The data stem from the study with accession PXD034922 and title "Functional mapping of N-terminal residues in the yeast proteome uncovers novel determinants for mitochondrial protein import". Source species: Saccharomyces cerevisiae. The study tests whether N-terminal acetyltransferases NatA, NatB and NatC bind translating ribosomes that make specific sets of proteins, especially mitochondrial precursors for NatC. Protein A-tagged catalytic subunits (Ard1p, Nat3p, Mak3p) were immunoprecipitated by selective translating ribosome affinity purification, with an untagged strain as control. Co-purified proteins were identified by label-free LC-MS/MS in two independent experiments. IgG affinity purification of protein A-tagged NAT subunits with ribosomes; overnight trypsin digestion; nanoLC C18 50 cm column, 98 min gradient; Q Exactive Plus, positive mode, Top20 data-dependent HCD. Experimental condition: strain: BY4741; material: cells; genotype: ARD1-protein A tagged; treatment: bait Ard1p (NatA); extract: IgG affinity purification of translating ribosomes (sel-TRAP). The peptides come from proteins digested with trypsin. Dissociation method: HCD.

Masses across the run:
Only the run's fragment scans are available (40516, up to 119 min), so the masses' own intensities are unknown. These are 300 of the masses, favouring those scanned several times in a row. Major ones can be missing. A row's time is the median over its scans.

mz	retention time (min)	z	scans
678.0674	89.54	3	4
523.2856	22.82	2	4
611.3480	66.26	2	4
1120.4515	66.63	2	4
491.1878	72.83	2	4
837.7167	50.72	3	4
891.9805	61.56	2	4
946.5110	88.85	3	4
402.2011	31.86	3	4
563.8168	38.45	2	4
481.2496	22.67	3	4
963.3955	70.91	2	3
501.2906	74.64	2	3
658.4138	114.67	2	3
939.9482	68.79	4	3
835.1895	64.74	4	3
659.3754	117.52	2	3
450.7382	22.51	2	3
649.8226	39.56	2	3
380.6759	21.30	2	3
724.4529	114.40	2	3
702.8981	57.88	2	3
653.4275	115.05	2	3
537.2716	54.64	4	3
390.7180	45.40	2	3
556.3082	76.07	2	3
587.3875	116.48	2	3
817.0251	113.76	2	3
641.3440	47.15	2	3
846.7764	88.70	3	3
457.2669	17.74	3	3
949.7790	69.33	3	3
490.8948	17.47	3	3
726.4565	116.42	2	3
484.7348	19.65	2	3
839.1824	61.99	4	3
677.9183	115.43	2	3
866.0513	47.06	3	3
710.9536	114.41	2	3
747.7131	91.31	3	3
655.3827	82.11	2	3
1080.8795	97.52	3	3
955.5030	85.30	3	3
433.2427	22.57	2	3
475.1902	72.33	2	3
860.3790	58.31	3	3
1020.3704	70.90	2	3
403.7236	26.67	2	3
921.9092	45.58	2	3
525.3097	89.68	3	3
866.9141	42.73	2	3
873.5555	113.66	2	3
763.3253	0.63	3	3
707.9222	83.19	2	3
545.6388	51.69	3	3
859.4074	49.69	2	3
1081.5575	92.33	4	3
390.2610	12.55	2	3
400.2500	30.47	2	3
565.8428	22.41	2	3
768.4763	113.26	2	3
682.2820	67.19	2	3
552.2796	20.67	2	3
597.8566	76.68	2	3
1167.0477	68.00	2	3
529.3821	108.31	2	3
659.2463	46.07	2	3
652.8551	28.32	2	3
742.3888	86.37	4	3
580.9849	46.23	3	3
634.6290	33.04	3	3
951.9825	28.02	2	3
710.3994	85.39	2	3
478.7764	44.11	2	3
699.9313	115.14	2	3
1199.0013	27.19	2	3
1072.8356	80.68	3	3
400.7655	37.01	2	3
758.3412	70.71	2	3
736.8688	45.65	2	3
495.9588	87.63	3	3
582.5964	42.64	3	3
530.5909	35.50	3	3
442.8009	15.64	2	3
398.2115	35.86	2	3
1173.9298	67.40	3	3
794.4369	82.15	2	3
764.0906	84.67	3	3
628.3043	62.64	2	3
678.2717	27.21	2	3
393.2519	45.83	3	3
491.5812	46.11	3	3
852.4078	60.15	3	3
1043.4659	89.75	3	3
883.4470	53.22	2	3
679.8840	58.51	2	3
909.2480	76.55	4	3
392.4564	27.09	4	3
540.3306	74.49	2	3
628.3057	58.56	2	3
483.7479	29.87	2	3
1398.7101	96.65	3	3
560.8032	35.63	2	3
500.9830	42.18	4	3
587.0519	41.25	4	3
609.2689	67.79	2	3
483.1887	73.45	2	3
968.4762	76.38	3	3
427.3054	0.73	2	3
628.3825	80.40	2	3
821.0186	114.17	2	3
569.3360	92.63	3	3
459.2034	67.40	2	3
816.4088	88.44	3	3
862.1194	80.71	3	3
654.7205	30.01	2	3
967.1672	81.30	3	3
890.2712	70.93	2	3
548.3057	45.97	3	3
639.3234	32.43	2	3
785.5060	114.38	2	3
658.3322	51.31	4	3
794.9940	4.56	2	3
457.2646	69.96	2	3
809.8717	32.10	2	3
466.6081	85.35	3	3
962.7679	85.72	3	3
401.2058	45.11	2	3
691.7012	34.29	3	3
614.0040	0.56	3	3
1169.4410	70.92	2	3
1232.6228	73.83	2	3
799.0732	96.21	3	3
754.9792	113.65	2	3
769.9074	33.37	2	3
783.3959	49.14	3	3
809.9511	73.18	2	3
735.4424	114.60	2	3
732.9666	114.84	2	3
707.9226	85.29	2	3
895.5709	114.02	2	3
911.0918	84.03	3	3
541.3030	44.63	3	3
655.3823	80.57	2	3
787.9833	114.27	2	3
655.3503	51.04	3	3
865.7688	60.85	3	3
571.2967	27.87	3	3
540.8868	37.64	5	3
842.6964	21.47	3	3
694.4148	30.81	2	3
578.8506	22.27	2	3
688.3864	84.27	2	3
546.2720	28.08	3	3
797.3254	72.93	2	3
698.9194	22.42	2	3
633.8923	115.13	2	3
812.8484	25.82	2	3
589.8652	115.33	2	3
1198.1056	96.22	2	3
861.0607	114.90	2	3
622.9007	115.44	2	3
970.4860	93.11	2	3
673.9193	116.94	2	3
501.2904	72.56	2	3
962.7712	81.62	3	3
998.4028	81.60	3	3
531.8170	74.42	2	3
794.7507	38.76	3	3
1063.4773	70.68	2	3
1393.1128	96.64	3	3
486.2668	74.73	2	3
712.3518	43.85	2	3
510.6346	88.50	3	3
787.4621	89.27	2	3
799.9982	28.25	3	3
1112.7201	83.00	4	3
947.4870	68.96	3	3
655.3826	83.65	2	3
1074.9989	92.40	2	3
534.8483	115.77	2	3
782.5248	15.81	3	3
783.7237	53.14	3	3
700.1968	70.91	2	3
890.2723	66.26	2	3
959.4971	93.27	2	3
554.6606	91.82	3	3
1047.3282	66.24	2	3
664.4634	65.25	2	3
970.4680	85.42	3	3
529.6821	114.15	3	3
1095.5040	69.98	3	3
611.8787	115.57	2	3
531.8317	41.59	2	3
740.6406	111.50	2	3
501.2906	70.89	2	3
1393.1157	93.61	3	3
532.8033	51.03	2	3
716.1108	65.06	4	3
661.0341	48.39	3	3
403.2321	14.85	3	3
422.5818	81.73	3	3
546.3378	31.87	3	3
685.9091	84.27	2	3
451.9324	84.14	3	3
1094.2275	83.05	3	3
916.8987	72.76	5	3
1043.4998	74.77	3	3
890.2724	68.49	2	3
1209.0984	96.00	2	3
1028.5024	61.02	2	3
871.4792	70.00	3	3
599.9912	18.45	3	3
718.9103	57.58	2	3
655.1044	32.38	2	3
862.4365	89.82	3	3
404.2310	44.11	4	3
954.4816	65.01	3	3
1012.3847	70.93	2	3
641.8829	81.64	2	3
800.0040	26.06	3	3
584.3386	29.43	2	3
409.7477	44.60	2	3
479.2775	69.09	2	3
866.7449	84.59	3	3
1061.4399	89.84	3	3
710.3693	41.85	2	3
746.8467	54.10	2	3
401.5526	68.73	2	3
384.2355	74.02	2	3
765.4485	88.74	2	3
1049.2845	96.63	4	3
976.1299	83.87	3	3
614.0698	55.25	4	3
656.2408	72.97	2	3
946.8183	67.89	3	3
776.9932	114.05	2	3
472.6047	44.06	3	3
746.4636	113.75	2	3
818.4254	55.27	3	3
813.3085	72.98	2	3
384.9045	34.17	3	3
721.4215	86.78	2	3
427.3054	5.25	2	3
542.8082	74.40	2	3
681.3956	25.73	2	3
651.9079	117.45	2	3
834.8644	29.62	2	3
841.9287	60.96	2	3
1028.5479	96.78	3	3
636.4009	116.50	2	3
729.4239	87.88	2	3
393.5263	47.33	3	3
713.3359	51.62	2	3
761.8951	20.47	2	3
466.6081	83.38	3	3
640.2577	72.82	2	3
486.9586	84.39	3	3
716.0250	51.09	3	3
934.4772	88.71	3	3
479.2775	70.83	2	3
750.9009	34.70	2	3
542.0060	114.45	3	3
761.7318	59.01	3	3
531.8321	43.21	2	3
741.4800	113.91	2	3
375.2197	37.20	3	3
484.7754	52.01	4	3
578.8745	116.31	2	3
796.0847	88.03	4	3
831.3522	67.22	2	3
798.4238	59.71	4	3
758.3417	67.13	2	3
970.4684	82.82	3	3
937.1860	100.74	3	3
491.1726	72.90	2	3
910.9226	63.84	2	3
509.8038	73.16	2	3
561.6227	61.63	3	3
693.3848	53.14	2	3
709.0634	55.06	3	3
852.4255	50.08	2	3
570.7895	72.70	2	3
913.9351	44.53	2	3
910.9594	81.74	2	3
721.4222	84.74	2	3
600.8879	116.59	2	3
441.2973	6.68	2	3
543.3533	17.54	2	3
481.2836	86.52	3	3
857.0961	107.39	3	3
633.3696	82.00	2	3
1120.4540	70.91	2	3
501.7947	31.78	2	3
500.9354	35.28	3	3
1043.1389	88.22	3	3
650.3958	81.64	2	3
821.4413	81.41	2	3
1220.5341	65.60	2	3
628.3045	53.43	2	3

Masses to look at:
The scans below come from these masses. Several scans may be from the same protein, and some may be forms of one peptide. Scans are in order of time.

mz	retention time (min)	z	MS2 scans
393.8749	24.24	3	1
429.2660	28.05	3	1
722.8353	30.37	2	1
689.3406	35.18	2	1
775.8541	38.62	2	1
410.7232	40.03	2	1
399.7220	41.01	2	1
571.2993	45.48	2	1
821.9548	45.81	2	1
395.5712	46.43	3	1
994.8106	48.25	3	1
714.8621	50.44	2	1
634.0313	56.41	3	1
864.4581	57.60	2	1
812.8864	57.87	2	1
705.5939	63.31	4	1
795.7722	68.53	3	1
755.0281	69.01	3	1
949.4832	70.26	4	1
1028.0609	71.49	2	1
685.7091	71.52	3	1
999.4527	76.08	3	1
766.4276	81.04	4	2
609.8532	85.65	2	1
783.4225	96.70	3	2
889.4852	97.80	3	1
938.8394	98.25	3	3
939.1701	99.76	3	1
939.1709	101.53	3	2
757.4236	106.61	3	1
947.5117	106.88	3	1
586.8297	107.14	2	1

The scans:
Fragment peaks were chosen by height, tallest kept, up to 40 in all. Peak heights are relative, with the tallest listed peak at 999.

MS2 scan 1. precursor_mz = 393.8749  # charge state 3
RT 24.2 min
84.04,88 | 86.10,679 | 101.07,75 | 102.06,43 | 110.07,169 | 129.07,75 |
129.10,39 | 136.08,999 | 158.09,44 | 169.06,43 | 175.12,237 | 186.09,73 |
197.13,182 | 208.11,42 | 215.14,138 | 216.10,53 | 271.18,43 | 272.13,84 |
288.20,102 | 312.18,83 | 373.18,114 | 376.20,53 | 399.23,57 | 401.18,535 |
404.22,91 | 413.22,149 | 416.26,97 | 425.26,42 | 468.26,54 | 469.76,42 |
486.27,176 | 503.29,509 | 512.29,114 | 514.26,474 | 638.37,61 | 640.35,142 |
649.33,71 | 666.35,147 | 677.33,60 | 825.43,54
Annotation:
imm E-H2O	84.04
imm L/I	86.10
imm Q	101.07
imm E	102.06
imm Y	136.08
y1-NH3	158.09
y1	175.12
int SQ	216.10
y2-NH3	271.18
b2	272.13
y2	288.20
a3	373.18
y3-NH3	399.23
b3	401.18
y3	416.26
y4-NH3	486.27
y4	503.29
b4	514.26
y5-NH3	649.33
y5	666.35
b5	677.33
Peptide: RDELYSQIR 99%

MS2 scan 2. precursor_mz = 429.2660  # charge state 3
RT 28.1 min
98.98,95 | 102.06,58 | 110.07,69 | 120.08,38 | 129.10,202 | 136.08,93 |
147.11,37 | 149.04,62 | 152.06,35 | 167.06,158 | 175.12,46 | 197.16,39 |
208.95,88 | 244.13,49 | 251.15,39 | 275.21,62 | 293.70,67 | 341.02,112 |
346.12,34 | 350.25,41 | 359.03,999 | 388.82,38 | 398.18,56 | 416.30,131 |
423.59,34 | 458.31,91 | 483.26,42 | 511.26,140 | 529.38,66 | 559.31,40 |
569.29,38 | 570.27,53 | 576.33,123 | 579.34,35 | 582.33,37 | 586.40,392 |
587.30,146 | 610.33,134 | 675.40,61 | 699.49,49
Annotation:
imm E	102.06
y1-H2O	129.10
y1	147.11
y5^2+	293.70
int DTE	346.12
y6^2+	350.25
y3	416.30
prec-NH3^3+	423.59
y4	529.38
a5	559.31
b5-H2O	569.29
b5-NH3	570.27
y10^2+	579.34
y5	586.40
b5	587.30
Peptide: KIDTEIGLIRK 99%

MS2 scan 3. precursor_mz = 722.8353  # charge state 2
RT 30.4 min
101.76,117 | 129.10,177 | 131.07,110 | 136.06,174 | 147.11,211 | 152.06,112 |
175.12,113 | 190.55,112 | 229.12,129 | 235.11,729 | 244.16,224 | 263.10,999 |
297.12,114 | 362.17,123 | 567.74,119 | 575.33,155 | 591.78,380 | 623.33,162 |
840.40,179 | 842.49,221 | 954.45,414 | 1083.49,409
Annotation:
y1-H2O	129.10
y1	147.11
int VE	229.12
a2	235.11
b2	263.10
b3	362.17
y10^2+	591.78
y7	840.40
y8	954.45
y9	1083.49
Peptide: DFVENADKYSEK 90%

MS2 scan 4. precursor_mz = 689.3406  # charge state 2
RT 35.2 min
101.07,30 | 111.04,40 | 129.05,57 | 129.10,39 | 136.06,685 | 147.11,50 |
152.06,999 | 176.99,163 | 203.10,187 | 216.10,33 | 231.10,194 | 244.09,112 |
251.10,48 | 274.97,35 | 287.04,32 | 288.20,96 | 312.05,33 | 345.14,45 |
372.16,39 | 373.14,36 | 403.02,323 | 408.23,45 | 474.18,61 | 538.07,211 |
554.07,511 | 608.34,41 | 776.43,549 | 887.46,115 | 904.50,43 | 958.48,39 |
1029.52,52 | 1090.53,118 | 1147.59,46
Annotation:
imm Q	101.07
y1-H2O	129.10
y1	147.11
a2	203.10
b2	231.10
b3	345.14
int NEQ	372.16
int ENE	373.14
y3	408.23
b4	474.18
y5	608.34
y7	776.43
y8-NH3	887.46
y8	904.50
y10	1147.59
Peptide: TENEQPASIFNK 90%

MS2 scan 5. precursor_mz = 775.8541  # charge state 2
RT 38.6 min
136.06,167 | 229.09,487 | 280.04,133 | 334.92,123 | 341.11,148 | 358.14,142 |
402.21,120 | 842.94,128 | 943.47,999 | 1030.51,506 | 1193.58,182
Annotation:
b2	229.09
b3-NH3	341.11
b3	358.14
y8	943.47
y9	1030.51
y10	1193.58
Peptide: NNEYSPGINSNWR 90%

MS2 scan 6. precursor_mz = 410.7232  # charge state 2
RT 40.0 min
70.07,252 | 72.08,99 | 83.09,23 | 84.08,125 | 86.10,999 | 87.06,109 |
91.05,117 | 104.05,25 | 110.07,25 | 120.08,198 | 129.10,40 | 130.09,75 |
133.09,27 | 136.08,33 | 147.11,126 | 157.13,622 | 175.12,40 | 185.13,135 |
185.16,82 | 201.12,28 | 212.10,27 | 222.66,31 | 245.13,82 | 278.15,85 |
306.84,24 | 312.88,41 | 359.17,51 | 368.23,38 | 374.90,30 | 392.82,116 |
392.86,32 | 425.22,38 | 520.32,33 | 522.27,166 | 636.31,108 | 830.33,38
Annotation:
imm P	70.07
imm K-NH3	84.08
imm L/I	86.10
imm N	87.06
imm M	104.05
imm F	120.08
y1-H2O	129.10
y1-NH3	130.09
y1	147.11
a2	157.13
b2	185.13
int NP	212.10
int PF	245.13
y2	278.15
int NPF	359.17
y3	425.22
y4	522.27
y5	636.31
Peptide: ALNPFMK 99%

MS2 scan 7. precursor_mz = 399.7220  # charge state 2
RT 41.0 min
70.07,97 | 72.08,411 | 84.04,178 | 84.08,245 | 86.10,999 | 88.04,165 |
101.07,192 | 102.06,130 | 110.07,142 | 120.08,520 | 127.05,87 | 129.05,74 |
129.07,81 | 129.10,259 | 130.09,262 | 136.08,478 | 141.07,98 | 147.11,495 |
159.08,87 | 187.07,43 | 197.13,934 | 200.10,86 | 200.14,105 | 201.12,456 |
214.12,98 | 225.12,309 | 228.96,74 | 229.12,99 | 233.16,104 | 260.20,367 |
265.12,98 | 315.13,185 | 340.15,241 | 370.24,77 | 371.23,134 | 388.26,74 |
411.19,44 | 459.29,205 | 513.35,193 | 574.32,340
Annotation:
a1	84.04
imm K-NH3	84.08
imm L/I	86.10
imm D	88.04
imm Q	101.07
y1-H2O	129.10
y1-NH3	130.09
y1	147.11
int DA-CO	159.08
int DA	187.07
a2	197.13
int AQ	200.10
int LD-CO	201.12
b2	225.12
int LD	229.12
y2	260.20
int DAQ	315.13
b3	340.15
y3-H2O	370.24
y3-NH3	371.23
y3	388.26
b4	411.19
y4	459.29
y5	574.32
Peptide: [-17.0265]-QLDAQIK 99%

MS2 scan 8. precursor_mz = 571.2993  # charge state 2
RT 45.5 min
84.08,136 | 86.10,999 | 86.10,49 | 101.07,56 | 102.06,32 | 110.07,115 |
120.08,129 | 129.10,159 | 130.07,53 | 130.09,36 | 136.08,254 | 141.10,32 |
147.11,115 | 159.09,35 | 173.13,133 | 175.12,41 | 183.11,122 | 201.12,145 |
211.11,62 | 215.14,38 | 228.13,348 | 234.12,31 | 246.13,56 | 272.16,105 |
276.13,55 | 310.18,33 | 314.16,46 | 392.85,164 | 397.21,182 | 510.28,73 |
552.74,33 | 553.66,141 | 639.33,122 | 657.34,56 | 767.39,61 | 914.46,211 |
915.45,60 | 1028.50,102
Annotation:
imm K-NH3	84.08
imm L/I	86.10
imm Q	101.07
imm E	102.06
imm F	120.08
y1-H2O	129.10
y1-NH3	130.09
imm Y	136.08
y1	147.11
int IS-CO	173.13
int IS-H2O	183.11
int IS	201.12
b2-NH3	211.11
b2	228.13
int FQ	276.13
y2	310.18
y3	397.21
y4	510.28
y5	639.33
y6	767.39
y7	914.46
y8	1028.50
Peptide: LNFQEISYK 99%

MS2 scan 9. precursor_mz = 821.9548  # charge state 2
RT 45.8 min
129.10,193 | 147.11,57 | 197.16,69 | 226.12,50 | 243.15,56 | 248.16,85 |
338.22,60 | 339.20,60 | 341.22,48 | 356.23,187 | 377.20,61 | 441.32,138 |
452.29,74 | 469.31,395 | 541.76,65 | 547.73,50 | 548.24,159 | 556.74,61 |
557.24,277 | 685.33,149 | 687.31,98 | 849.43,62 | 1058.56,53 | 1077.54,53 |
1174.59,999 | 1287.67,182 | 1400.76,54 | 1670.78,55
Annotation:
y1-H2O	129.10
y1	147.11
b2-NH3	226.12
b2	243.15
y2	248.16
b3-H2O	338.22
b3-NH3	339.20
int NIL	341.22
b3	356.23
y3	377.20
a4	441.32
b4-NH3	452.29
b4	469.31
y8	849.43
y10	1077.54
y11	1174.59
y12	1287.67
y13	1400.76
Peptide: KNILPDLSSNALETK 99%

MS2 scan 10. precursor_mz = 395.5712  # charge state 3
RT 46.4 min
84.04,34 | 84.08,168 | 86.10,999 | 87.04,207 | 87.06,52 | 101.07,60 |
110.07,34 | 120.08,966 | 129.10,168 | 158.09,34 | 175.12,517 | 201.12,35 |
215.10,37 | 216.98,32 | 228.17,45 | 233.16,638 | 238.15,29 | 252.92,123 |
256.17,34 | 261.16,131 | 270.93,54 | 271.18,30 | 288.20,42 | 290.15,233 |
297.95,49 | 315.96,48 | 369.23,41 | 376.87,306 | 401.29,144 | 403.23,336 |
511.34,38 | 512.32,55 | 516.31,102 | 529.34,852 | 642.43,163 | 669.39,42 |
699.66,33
Annotation:
imm K-NH3	84.08
imm L/I	86.10
imm N	87.06
y1-NH3	158.09
y1	175.12
b2	228.17
y2	290.15
y3	403.23
y4	516.31
b6	669.39
Peptide: VKVDLNILDR 99%

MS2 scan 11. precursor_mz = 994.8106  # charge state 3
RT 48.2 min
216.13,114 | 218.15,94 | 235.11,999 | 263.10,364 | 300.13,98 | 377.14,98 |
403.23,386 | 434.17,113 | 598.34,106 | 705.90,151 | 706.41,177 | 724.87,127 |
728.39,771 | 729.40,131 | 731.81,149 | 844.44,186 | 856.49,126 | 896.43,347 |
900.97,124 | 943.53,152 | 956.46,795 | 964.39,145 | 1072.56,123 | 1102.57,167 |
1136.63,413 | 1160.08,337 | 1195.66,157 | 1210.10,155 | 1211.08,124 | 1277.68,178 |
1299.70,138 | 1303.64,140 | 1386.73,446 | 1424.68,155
Annotation: no assignments
Peptide: unknown

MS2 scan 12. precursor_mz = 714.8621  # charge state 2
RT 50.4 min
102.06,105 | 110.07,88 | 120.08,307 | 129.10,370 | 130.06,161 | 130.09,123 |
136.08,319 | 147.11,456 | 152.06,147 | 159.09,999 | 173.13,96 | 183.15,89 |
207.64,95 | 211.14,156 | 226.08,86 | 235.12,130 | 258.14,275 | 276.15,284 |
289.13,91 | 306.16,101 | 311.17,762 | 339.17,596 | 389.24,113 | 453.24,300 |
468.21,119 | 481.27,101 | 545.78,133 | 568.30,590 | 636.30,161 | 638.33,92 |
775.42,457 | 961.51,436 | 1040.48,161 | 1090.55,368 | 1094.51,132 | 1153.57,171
Annotation:
imm E	102.06
y1-H2O	129.10
y1-NH3	130.09
y1	147.11
b2	226.08
y2-H2O	258.14
y2	276.15
a3	311.17
b3	339.17
y3	389.24
b4	468.21
y8^2+	481.27
y9^2+	545.78
b6-H2O	636.30
y6	775.42
y8	961.51
b9	1040.48
y9	1090.55
b10	1153.57
Peptide: [-17.0265]-QNIESVEKEIEK 99%

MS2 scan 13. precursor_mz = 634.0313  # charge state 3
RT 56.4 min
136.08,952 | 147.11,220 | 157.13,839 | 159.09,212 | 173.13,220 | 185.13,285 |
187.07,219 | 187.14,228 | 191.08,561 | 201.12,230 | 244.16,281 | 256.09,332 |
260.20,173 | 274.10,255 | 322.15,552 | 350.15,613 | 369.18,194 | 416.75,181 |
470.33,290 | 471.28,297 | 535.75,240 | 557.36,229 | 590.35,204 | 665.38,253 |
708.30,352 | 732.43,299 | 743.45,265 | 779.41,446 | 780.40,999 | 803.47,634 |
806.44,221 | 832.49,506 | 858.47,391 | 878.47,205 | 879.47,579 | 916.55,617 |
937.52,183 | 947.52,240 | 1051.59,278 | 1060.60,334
Annotation:
imm Y	136.08
y1	147.11
a2	157.13
b2	185.13
y2	244.16
y7^2+	416.75
y7	832.49
y15^2+	858.47
y8	947.52
y9	1060.60
Peptide: AIENSLLVLDPTYVKPK 90%

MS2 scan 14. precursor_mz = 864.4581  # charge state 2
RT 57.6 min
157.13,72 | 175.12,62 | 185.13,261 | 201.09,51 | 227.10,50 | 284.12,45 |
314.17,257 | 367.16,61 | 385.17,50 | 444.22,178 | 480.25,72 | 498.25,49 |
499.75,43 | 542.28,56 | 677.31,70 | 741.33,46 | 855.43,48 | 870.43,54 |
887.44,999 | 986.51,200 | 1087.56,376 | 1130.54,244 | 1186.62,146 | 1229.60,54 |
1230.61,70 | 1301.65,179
Annotation:
a2	157.13
b2	185.13
int AE	201.09
b3	314.17
b5	542.28
y6	677.31
y8	887.44
y9	986.51
y10	1087.56
y11	1186.62
y12	1301.65
Peptide: LAELDVTVPINSDDVK 99%

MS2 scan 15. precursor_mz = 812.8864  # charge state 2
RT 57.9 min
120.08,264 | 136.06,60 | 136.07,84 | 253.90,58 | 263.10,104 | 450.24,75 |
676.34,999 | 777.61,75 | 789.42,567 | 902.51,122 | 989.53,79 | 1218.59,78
Annotation:
imm F	120.08
b2	263.10
y4	450.24
y6	676.34
y7	789.42
y8	902.51
y9	989.53
y11	1218.59
Peptide: FDGSDNSILPEGAFR 99%

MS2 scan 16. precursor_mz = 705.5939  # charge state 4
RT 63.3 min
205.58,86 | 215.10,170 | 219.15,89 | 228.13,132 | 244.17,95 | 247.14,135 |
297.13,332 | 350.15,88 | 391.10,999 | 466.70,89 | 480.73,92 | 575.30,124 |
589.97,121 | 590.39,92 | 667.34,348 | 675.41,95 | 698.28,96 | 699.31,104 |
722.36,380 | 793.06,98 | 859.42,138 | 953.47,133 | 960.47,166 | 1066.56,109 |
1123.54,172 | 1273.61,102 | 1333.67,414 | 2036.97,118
Annotation:
b2	215.10
y8^2+	480.73
y5	575.30
y11^2+	667.34
int PDQYGH	698.28
y6	722.36
y7	859.42
y8	960.47
y9	1123.54
y11	1333.67
Peptide: VDPDQYGHYALNLPIYTHFTAPMR 90%

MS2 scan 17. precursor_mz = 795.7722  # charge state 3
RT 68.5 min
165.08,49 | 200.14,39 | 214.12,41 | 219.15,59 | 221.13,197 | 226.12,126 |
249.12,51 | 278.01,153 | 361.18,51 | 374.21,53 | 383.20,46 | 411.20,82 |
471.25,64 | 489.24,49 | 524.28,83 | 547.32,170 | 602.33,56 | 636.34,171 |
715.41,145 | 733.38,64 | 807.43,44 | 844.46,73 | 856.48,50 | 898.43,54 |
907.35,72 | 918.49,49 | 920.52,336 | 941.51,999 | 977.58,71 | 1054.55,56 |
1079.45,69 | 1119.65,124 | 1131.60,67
Annotation:
int PQ	226.12
y3	361.18
int PYL	374.21
int PQAN	411.20
y8^2+	471.25
y4	489.24
int PQANI	524.28
b5	547.32
y5	602.33
y6	715.41
b7	807.43
y7	844.46
b8	920.52
y8	941.51
Peptide: KSLFAPYLPQANIPELIQEGR with an M+1 precursor 85%

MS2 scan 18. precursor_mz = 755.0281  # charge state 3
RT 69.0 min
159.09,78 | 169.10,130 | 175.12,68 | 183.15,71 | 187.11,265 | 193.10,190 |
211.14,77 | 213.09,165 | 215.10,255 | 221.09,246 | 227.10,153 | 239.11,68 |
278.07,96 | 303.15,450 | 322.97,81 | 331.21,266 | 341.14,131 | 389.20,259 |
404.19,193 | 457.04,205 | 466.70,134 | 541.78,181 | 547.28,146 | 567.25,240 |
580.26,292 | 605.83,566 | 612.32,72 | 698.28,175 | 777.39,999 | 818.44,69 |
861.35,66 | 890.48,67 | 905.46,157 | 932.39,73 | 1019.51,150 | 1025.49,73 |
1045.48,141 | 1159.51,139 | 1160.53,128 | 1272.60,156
Relative to scan 16, this peptide measures about 556.28 Da lighter. The peaks in common include that scan's b2. Moved by the same mass, divided by the ion's charge: scan 16's y7 to 303.15 (y2 here), y8 to 404.19 (y3 here), y9 to 567.25 (y4 here), y11 to 777.39 (y6 here), y11^2+ to 389.20 (y6^2+ here).
Annotation:
a2	187.11
b2	215.10
y2	303.15
int PDQ	341.14
y6^2+	389.20
y3	404.19
y4	567.25
int PIYTH	612.32
int PDQYGH	698.28
y6	777.39
y7	890.48
Peptide: VDPDQYGHYALNLPIYTHF 90%

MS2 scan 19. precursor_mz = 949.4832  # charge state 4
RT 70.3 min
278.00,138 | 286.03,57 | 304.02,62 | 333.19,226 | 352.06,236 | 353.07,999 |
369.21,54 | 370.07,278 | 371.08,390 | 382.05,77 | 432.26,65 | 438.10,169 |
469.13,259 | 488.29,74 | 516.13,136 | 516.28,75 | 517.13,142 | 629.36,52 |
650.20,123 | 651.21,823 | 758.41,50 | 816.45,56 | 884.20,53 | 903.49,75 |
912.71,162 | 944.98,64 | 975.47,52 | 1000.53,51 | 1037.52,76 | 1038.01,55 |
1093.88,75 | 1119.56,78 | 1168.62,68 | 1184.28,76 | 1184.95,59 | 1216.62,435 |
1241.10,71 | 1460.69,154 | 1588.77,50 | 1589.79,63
Annotation:
y2	333.19
int PTGI	369.21
y3	432.26
a5	488.29
b5	516.28
b6	629.36
b7	758.41
y7	816.45
y8	903.49
prec-NH3^4+	944.98
b9	1000.53
y19^2+	1037.52
b19-H2O^2+	1038.01
y10	1119.56
b11-H2O	1168.62
y11	1216.62
y13	1460.69
y14	1588.77
Peptide: FPTGILELESVKENYGDSLIKDEPSESGVVEVWK with an M+1 precursor 85%

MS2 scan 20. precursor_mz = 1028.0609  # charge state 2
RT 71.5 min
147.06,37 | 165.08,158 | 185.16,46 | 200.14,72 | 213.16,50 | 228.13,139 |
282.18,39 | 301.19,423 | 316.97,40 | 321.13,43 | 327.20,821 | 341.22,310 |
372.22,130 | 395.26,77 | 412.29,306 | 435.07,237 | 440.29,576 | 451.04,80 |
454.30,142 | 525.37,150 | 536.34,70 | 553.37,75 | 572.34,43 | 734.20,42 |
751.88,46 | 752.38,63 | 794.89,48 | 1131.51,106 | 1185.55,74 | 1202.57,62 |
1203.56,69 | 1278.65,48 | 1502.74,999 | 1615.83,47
Annotation:
a2	185.16
int NL-CO	200.14
b2	213.16
int NL	228.13
int LAP	282.18
y3	301.19
b3	327.20
int NLL	341.22
y4	372.22
a4	412.29
b4	440.29
a5	525.37
b5-NH3	536.34
b5	553.37
y6	572.34
y14^2+	751.88
y14^2+ iso1	752.38
y14	1502.74
y15	1615.83
Peptide: LVNLLPQSFNDELSLAPGK 90%

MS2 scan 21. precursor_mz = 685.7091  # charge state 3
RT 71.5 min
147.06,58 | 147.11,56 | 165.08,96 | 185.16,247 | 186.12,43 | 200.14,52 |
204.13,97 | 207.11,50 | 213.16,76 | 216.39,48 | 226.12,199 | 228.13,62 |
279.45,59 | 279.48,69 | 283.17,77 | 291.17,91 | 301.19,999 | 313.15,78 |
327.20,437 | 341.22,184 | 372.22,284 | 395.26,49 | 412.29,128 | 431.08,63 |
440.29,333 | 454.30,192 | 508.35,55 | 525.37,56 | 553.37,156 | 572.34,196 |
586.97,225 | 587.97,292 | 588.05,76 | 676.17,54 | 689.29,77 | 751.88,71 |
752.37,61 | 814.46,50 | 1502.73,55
Same neutral mass as scan 20, in a different charge state and at about the same time. Shared peaks include scan 20's b3, b4, b5, y3, y4, y6, y14 and y14^2+.
Annotation:
y1	147.11
a2	185.16
y2-H2O	186.12
int NL-CO	200.14
y2	204.13
b2	213.16
int PQ	226.12
int NL	228.13
y3-H2O	283.17
y3	301.19
int PQS	313.15
b3	327.20
int NLL	341.22
y4	372.22
a4	412.29
b4	440.29
a5	525.37
b5	553.37
y6	572.34
int PQSFND	689.29
y14^2+	751.88
y8	814.46
y14	1502.73
Peptide: LVNLLPQSFNDELSLAPGK 99%

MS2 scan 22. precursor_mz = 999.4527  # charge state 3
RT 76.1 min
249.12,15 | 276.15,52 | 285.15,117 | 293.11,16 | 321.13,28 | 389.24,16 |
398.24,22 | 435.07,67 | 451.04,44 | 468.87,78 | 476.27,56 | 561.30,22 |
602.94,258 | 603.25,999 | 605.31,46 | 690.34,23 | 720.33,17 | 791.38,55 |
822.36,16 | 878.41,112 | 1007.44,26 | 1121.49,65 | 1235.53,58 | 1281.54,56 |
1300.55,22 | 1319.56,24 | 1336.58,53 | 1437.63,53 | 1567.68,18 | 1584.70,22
Annotation:
y2	276.15
b3	285.15
y3	389.24
b4	398.24
y4	476.27
b5	561.30
y5	605.31
b6	690.34
y6	720.33
y7	791.38
y8	878.41
y9	1007.44
y10	1121.49
y11	1235.53
b11-H2O	1281.54
y12-NH3	1319.56
y12	1336.58
y13	1437.63
y14-NH3	1567.68
y14	1584.70
Peptide: VGQIYEMFDESLFTTNNESADESIEK 99%

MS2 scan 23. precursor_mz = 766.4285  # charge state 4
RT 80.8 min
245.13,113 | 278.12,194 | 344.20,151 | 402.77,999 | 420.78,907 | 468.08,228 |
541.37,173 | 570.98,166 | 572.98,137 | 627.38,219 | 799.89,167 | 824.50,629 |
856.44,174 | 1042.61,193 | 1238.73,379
Annotation:
int PVF	344.20
y5	541.37
b15^2+	799.89
y7	824.50
b16^2+	856.44
y9	1042.61
y11	1238.73
Peptide: SELKPSLDKGDVVDDIIPVFAPWPALLK 60%

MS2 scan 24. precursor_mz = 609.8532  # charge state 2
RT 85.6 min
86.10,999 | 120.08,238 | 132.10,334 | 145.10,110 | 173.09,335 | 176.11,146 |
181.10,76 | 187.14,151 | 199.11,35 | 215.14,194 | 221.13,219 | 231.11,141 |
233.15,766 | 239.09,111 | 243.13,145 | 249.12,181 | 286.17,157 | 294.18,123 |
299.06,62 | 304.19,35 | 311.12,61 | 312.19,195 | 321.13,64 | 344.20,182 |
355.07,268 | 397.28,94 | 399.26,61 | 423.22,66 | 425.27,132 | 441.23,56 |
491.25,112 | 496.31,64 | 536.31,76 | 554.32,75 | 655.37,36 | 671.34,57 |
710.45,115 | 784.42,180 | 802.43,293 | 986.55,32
Annotation:
imm L/I	86.10
imm F	120.08
y1	132.10
int AT-CO	145.10
int AT	173.09
int PT-H2O	181.10
int PT	199.11
y2-H2O	215.14
a2	221.13
b2-H2O	231.11
y2	233.15
int LE	243.13
b2	249.12
y3-H2O	286.17
int PTL-H2O	294.18
y3	304.19
int PTL	312.19
b3-H2O	344.20
y4-H2O	399.26
int PTLI	425.27
int TLEP	441.23
b4	491.25
int PTLIA	496.31
b6-H2O	671.34
y7-H2O	710.45
b7-H2O	784.42
b7	802.43
b9	986.55
Peptide: FTLEPTLIATL 99%

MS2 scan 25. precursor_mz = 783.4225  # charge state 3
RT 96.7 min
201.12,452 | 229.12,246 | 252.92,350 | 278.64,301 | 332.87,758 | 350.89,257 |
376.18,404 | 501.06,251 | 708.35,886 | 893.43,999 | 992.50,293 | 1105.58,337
Annotation:
a2	201.12
b2	229.12
b3	376.18
y6	708.35
y8	893.43
y9	992.50
y10	1105.58
Peptide: DIFAGTIGGIAQVLVGQPFDTTK 90%

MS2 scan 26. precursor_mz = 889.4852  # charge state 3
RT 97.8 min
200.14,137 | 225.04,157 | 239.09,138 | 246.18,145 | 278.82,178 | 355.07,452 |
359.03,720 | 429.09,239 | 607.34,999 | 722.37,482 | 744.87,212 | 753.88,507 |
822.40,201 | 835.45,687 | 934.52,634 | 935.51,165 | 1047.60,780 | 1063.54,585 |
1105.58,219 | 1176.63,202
Annotation:
y2	246.18
y5	607.34
y6	722.37
b7	822.40
y7	835.45
y8	934.52
y9	1047.60
b10	1063.54
b11	1176.63
Peptide: IPAFTYEIGAIENSLLVLDPTYVK 90%

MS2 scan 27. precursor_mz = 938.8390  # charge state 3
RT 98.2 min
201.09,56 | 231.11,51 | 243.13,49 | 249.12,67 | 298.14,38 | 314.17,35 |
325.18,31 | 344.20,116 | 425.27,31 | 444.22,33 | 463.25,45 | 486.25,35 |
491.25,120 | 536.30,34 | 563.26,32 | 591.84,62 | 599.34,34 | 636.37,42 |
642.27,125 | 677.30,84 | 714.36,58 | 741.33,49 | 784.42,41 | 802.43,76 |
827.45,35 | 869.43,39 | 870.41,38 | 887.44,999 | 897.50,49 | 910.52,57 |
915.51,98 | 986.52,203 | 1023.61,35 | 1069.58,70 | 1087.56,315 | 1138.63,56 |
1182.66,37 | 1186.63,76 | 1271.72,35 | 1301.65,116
Compared with scan 14, this peptide measures about 1086.59 Da heavier. Recurring here: that scan's y6, y8, y9, y10, y11 and y12. Shifted by that mass: that scan's b2 to 1271.72 (b12 here).
Annotation:
int AE	201.09
b2-H2O	231.11
int LE	243.13
b2	249.12
int LAE	314.17
int PIN	325.18
b3-H2O	344.20
int PTLI	425.27
y8^2+	444.22
a4	463.25
b4	491.25
y5	563.26
int PINSDD	642.27
y6	677.30
b7-H2O	784.42
b7	802.43
y8-H2O	869.43
y8-NH3	870.41
y8	887.44
b8-H2O	897.50
b8	915.51
y9	986.52
b10-H2O	1069.58
y10	1087.56
b11-H2O	1182.66
y11	1186.63
b12	1271.72
y12	1301.65
Peptide: FTLEPTLIATLAELDVTVPINSDDVK 90%

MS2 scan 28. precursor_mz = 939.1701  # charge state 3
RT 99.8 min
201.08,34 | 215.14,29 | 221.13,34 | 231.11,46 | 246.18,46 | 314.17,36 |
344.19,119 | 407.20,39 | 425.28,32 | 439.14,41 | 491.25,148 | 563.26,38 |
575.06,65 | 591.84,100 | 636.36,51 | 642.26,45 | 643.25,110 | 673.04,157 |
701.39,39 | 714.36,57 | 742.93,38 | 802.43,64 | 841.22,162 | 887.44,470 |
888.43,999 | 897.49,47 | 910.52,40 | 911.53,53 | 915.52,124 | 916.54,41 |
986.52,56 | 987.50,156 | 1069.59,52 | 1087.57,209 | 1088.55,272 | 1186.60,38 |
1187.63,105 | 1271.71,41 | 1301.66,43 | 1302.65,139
Annotation:
int AE	201.08
int TL	215.14
a2	221.13
b2-H2O	231.11
y2	246.18
int LAE	314.17
b3-H2O	344.19
int PTLI	425.28
b4	491.25
y5	563.26
int PIN[+0.9840]SDD	643.25
b7	802.43
y8	888.43
b8-H2O	897.49
b8	915.52
y9	987.50
b10-H2O	1069.59
y10	1088.55
y11	1187.63
b12	1271.71
y12	1302.65
Peptide: FTLEPTLIATLAELDVTVPIN[+0.9840]SDDVK 50%; alternatively FTLEPTLIATLAELDVTVPINSDDVK with an M+1 precursor 5%
The 1 Da shift has two readings: isotope or deamidation.

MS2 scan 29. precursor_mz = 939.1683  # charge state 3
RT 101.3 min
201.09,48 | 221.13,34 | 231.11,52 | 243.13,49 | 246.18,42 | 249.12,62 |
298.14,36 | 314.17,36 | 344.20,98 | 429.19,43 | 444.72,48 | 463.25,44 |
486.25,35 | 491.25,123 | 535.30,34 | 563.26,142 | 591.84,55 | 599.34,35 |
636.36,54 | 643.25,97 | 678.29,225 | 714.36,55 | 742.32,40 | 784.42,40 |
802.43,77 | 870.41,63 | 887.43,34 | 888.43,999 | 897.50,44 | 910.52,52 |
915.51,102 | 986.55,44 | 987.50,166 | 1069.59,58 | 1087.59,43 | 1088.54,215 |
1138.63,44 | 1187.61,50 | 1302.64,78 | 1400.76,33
Relative to scan 27, this peptide measures about 0.99 Da heavier. Recurring here: that scan's b2, b4, b7, b8 and y5. Moved by the same mass, divided by the ion's charge: scan 27's y6 to 678.29, y8 to 888.43, y8^2+ to 444.72, y9 to 987.50, y10 to 1088.54.
Annotation:
int AE	201.09
a2	221.13
b2-H2O	231.11
int LE	243.13
y2	246.18
b2	249.12
int LAE	314.17
b3-H2O	344.20
y8^2+	444.72
a4	463.25
b4	491.25
y5	563.26
y6	678.29
b7-H2O	784.42
b7	802.43
y8-H2O	870.41
y8	888.43
b8-H2O	897.50
b8	915.51
b9	986.55
y9	987.50
b10-H2O	1069.59
b10	1087.59
y10	1088.54
y11	1187.61
y12	1302.64
b13	1400.76
Peptide: FTLEPTLIATLAELDVTVPIN[+0.9840]SDDVK 98%

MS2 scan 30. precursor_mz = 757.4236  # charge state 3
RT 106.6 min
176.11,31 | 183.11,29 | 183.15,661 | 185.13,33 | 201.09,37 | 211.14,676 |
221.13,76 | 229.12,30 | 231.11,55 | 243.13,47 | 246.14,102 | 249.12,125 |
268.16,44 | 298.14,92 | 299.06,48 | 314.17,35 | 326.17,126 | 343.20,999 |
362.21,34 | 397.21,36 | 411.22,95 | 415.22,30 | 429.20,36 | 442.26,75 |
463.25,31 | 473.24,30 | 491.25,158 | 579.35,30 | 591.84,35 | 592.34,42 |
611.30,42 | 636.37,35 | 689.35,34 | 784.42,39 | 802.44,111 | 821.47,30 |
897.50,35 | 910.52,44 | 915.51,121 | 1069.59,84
Compared with scan 27, the neutral mass is about 544.25 Da lighter. The peaks in common include scan 27's b2, b4, b7 and b8. Shifted by that mass: scan 27's y8 to 343.20 (y3 here), y9 to 442.26 (y4 here).
Annotation:
int PI-CO	183.15
int IA	185.13
int AE	201.09
int PI	211.14
a2	221.13
y2-NH3	229.12
b2-H2O	231.11
int LE	243.13
y2	246.14
b2	249.12
int LAE	314.17
y3-NH3	326.17
y3	343.20
b3	362.21
int TLAE	415.22
int AELD	429.20
y4	442.26
a4	463.25
b4-H2O	473.24
b4	491.25
b6	689.35
b7-H2O	784.42
b7	802.44
b8	915.51
b10-H2O	1069.59
Peptide: FTLEPTLIATLAELDVTVPIN 90%

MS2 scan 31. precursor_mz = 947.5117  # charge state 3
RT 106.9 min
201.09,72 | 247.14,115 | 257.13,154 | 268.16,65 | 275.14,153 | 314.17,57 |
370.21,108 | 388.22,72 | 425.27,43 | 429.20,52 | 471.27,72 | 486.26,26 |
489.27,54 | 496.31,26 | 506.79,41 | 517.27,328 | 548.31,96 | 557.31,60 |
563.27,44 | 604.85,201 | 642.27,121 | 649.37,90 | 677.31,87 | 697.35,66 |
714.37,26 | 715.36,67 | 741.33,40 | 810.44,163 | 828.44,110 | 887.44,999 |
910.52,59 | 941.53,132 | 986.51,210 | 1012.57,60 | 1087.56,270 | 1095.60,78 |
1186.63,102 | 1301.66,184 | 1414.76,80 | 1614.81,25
Compared with scan 27, the neutral mass is about 26.02 Da heavier. Shared peaks include that scan's y5, y6, y8, y9, y10, y11 and y12. Shifted by that mass: that scan's b2 to 275.14, b4 to 517.27, b7 to 828.44, b8 to 941.53.
Annotation:
int AE	201.09
a2	247.14
b2-H2O	257.13
b2	275.14
int LAE	314.17
b3-H2O	370.21
b3	388.22
int PTLI	425.27
int AELD	429.20
a4	489.27
int PTLIA	496.31
b4	517.27
y5	563.27
int PINSDD	642.27
y6	677.31
b6-H2O	697.35
b6	715.36
b7-H2O	810.44
b7	828.44
y8	887.44
b8	941.53
y9	986.51
b9	1012.57
y10	1087.56
b10-H2O	1095.60
y11	1186.63
y12	1301.66
y15	1614.81
Peptide: [+26.0157]-FTLEPTLIATLAELDVTVPINSDDVK 85%

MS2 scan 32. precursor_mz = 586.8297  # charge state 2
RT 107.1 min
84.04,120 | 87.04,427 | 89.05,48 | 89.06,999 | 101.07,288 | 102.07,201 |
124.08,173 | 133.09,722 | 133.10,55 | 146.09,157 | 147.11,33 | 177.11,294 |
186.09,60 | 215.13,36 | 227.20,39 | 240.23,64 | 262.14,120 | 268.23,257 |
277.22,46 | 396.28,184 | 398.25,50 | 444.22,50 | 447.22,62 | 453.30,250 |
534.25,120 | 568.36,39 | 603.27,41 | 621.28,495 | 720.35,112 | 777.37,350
Annotation:
imm Q-NH3	84.04
imm Q	101.07
y1	147.11
a1	240.23
y2	262.14
b1	268.23
b2	396.28
y9-H2O^2+	444.22
y4	447.22
b3	453.30
y5	534.25
y6-H2O	603.27
y6	621.28
y7	720.35
y8	777.37
Peptide: [+210.1984]-GQGVSSGQDK 90%

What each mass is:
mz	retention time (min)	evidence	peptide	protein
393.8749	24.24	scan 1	RDELYSQIR	BFR1
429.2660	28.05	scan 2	KIDTEIGLIRK	BFR1
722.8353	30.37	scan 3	DFVENADKYSEK	SSD1
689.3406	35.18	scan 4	TENEQPASIFNK	BFR1
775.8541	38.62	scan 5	NNEYSPGINSNWR	SSD1
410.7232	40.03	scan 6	ALNPFMK	SSD1
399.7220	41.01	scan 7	[-17.0265]-QLDAQIK	BFR1
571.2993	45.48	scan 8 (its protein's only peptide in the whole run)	LNFQEISYK	TRS65 (rests on one peptide)
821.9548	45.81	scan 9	KNILPDLSSNALETK	BFR1
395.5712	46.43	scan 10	VKVDLNILDR	SSD1
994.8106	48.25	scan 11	unknown	-
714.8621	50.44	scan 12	[-17.0265]-QNIESVEKEIEK	BFR1
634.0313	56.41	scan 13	AIENSLLVLDPTYVKPK	BFR1
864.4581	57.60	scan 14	LAELDVTVPINSDDVK	BFR1
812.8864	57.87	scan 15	FDGSDNSILPEGAFR	RQC2
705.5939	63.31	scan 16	VDPDQYGHYALNLPIYTHFTAPMR	SSD1
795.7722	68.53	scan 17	KSLFAPYLPQANIPELIQEGR with an M+1 precursor	SSD1
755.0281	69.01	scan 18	VDPDQYGHYALNLPIYTHF	SSD1
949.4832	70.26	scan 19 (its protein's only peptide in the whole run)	FPTGILELESVKENYGDSLIKDEPSESGVVEVWK with an M+1 precursor	YCR016W (rests on one peptide)
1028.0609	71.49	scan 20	LVNLLPQSFNDELSLAPGK	SSD1
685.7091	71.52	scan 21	LVNLLPQSFNDELSLAPGK	SSD1
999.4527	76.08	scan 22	VGQIYEMFDESLFTTNNESADESIEK	RQC2
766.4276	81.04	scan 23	SELKPSLDKGDVVDDIIPVFAPWPALLK (uncertain)	RQC2, if the peptide is right
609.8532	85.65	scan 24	FTLEPTLIATL	BFR1
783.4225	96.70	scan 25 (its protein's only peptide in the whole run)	DIFAGTIGGIAQVLVGQPFDTTK	YMC2 (rests on one peptide)
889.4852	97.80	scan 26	IPAFTYEIGAIENSLLVLDPTYVK	BFR1
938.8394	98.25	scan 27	FTLEPTLIATLAELDVTVPINSDDVK	BFR1
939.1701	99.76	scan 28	FTLEPTLIATLAELDVTVPIN[+0.9840]SDDVK (only a guess)	BFR1, if the peptide is right
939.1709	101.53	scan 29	FTLEPTLIATLAELDVTVPIN[+0.9840]SDDVK	BFR1
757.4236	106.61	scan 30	FTLEPTLIATLAELDVTVPIN	BFR1
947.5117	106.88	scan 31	[+26.0157]-FTLEPTLIATLAELDVTVPINSDDVK	BFR1
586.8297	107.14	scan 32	[+210.1984]-GQGVSSGQDK	RPT2

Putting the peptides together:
- Scans 1, 2, 4, 7, 9, 12, 13, 14, 24, 26, 27, 29, 30 and 31: 12 peptides of Nuclear segregation protein BFR1 (BFR1, P38934). These scans cover residues 29-39, 84-90, 221-229, 282-322, 362-373, 378-403 and 426-437 of its 470 residues. Scan 28 may belong here too.
- Scans 3, 5, 6, 10, 16, 17, 18, 20 and 21: 8 peptides of Protein SSD1 (SSD1, P24276). These scans cover residues 263-275, 338-358, 604-615, 760-778, 867-876, 976-999 and 1242-1248 of its 1250 residues.
- Scans 15 and 22: 2 peptides of Ribosome quality control complex subunit 2 (RQC2, Q12532). These scans cover residues 145-170 and 668-682 of its 1038 residues. Scan 23 may belong here too.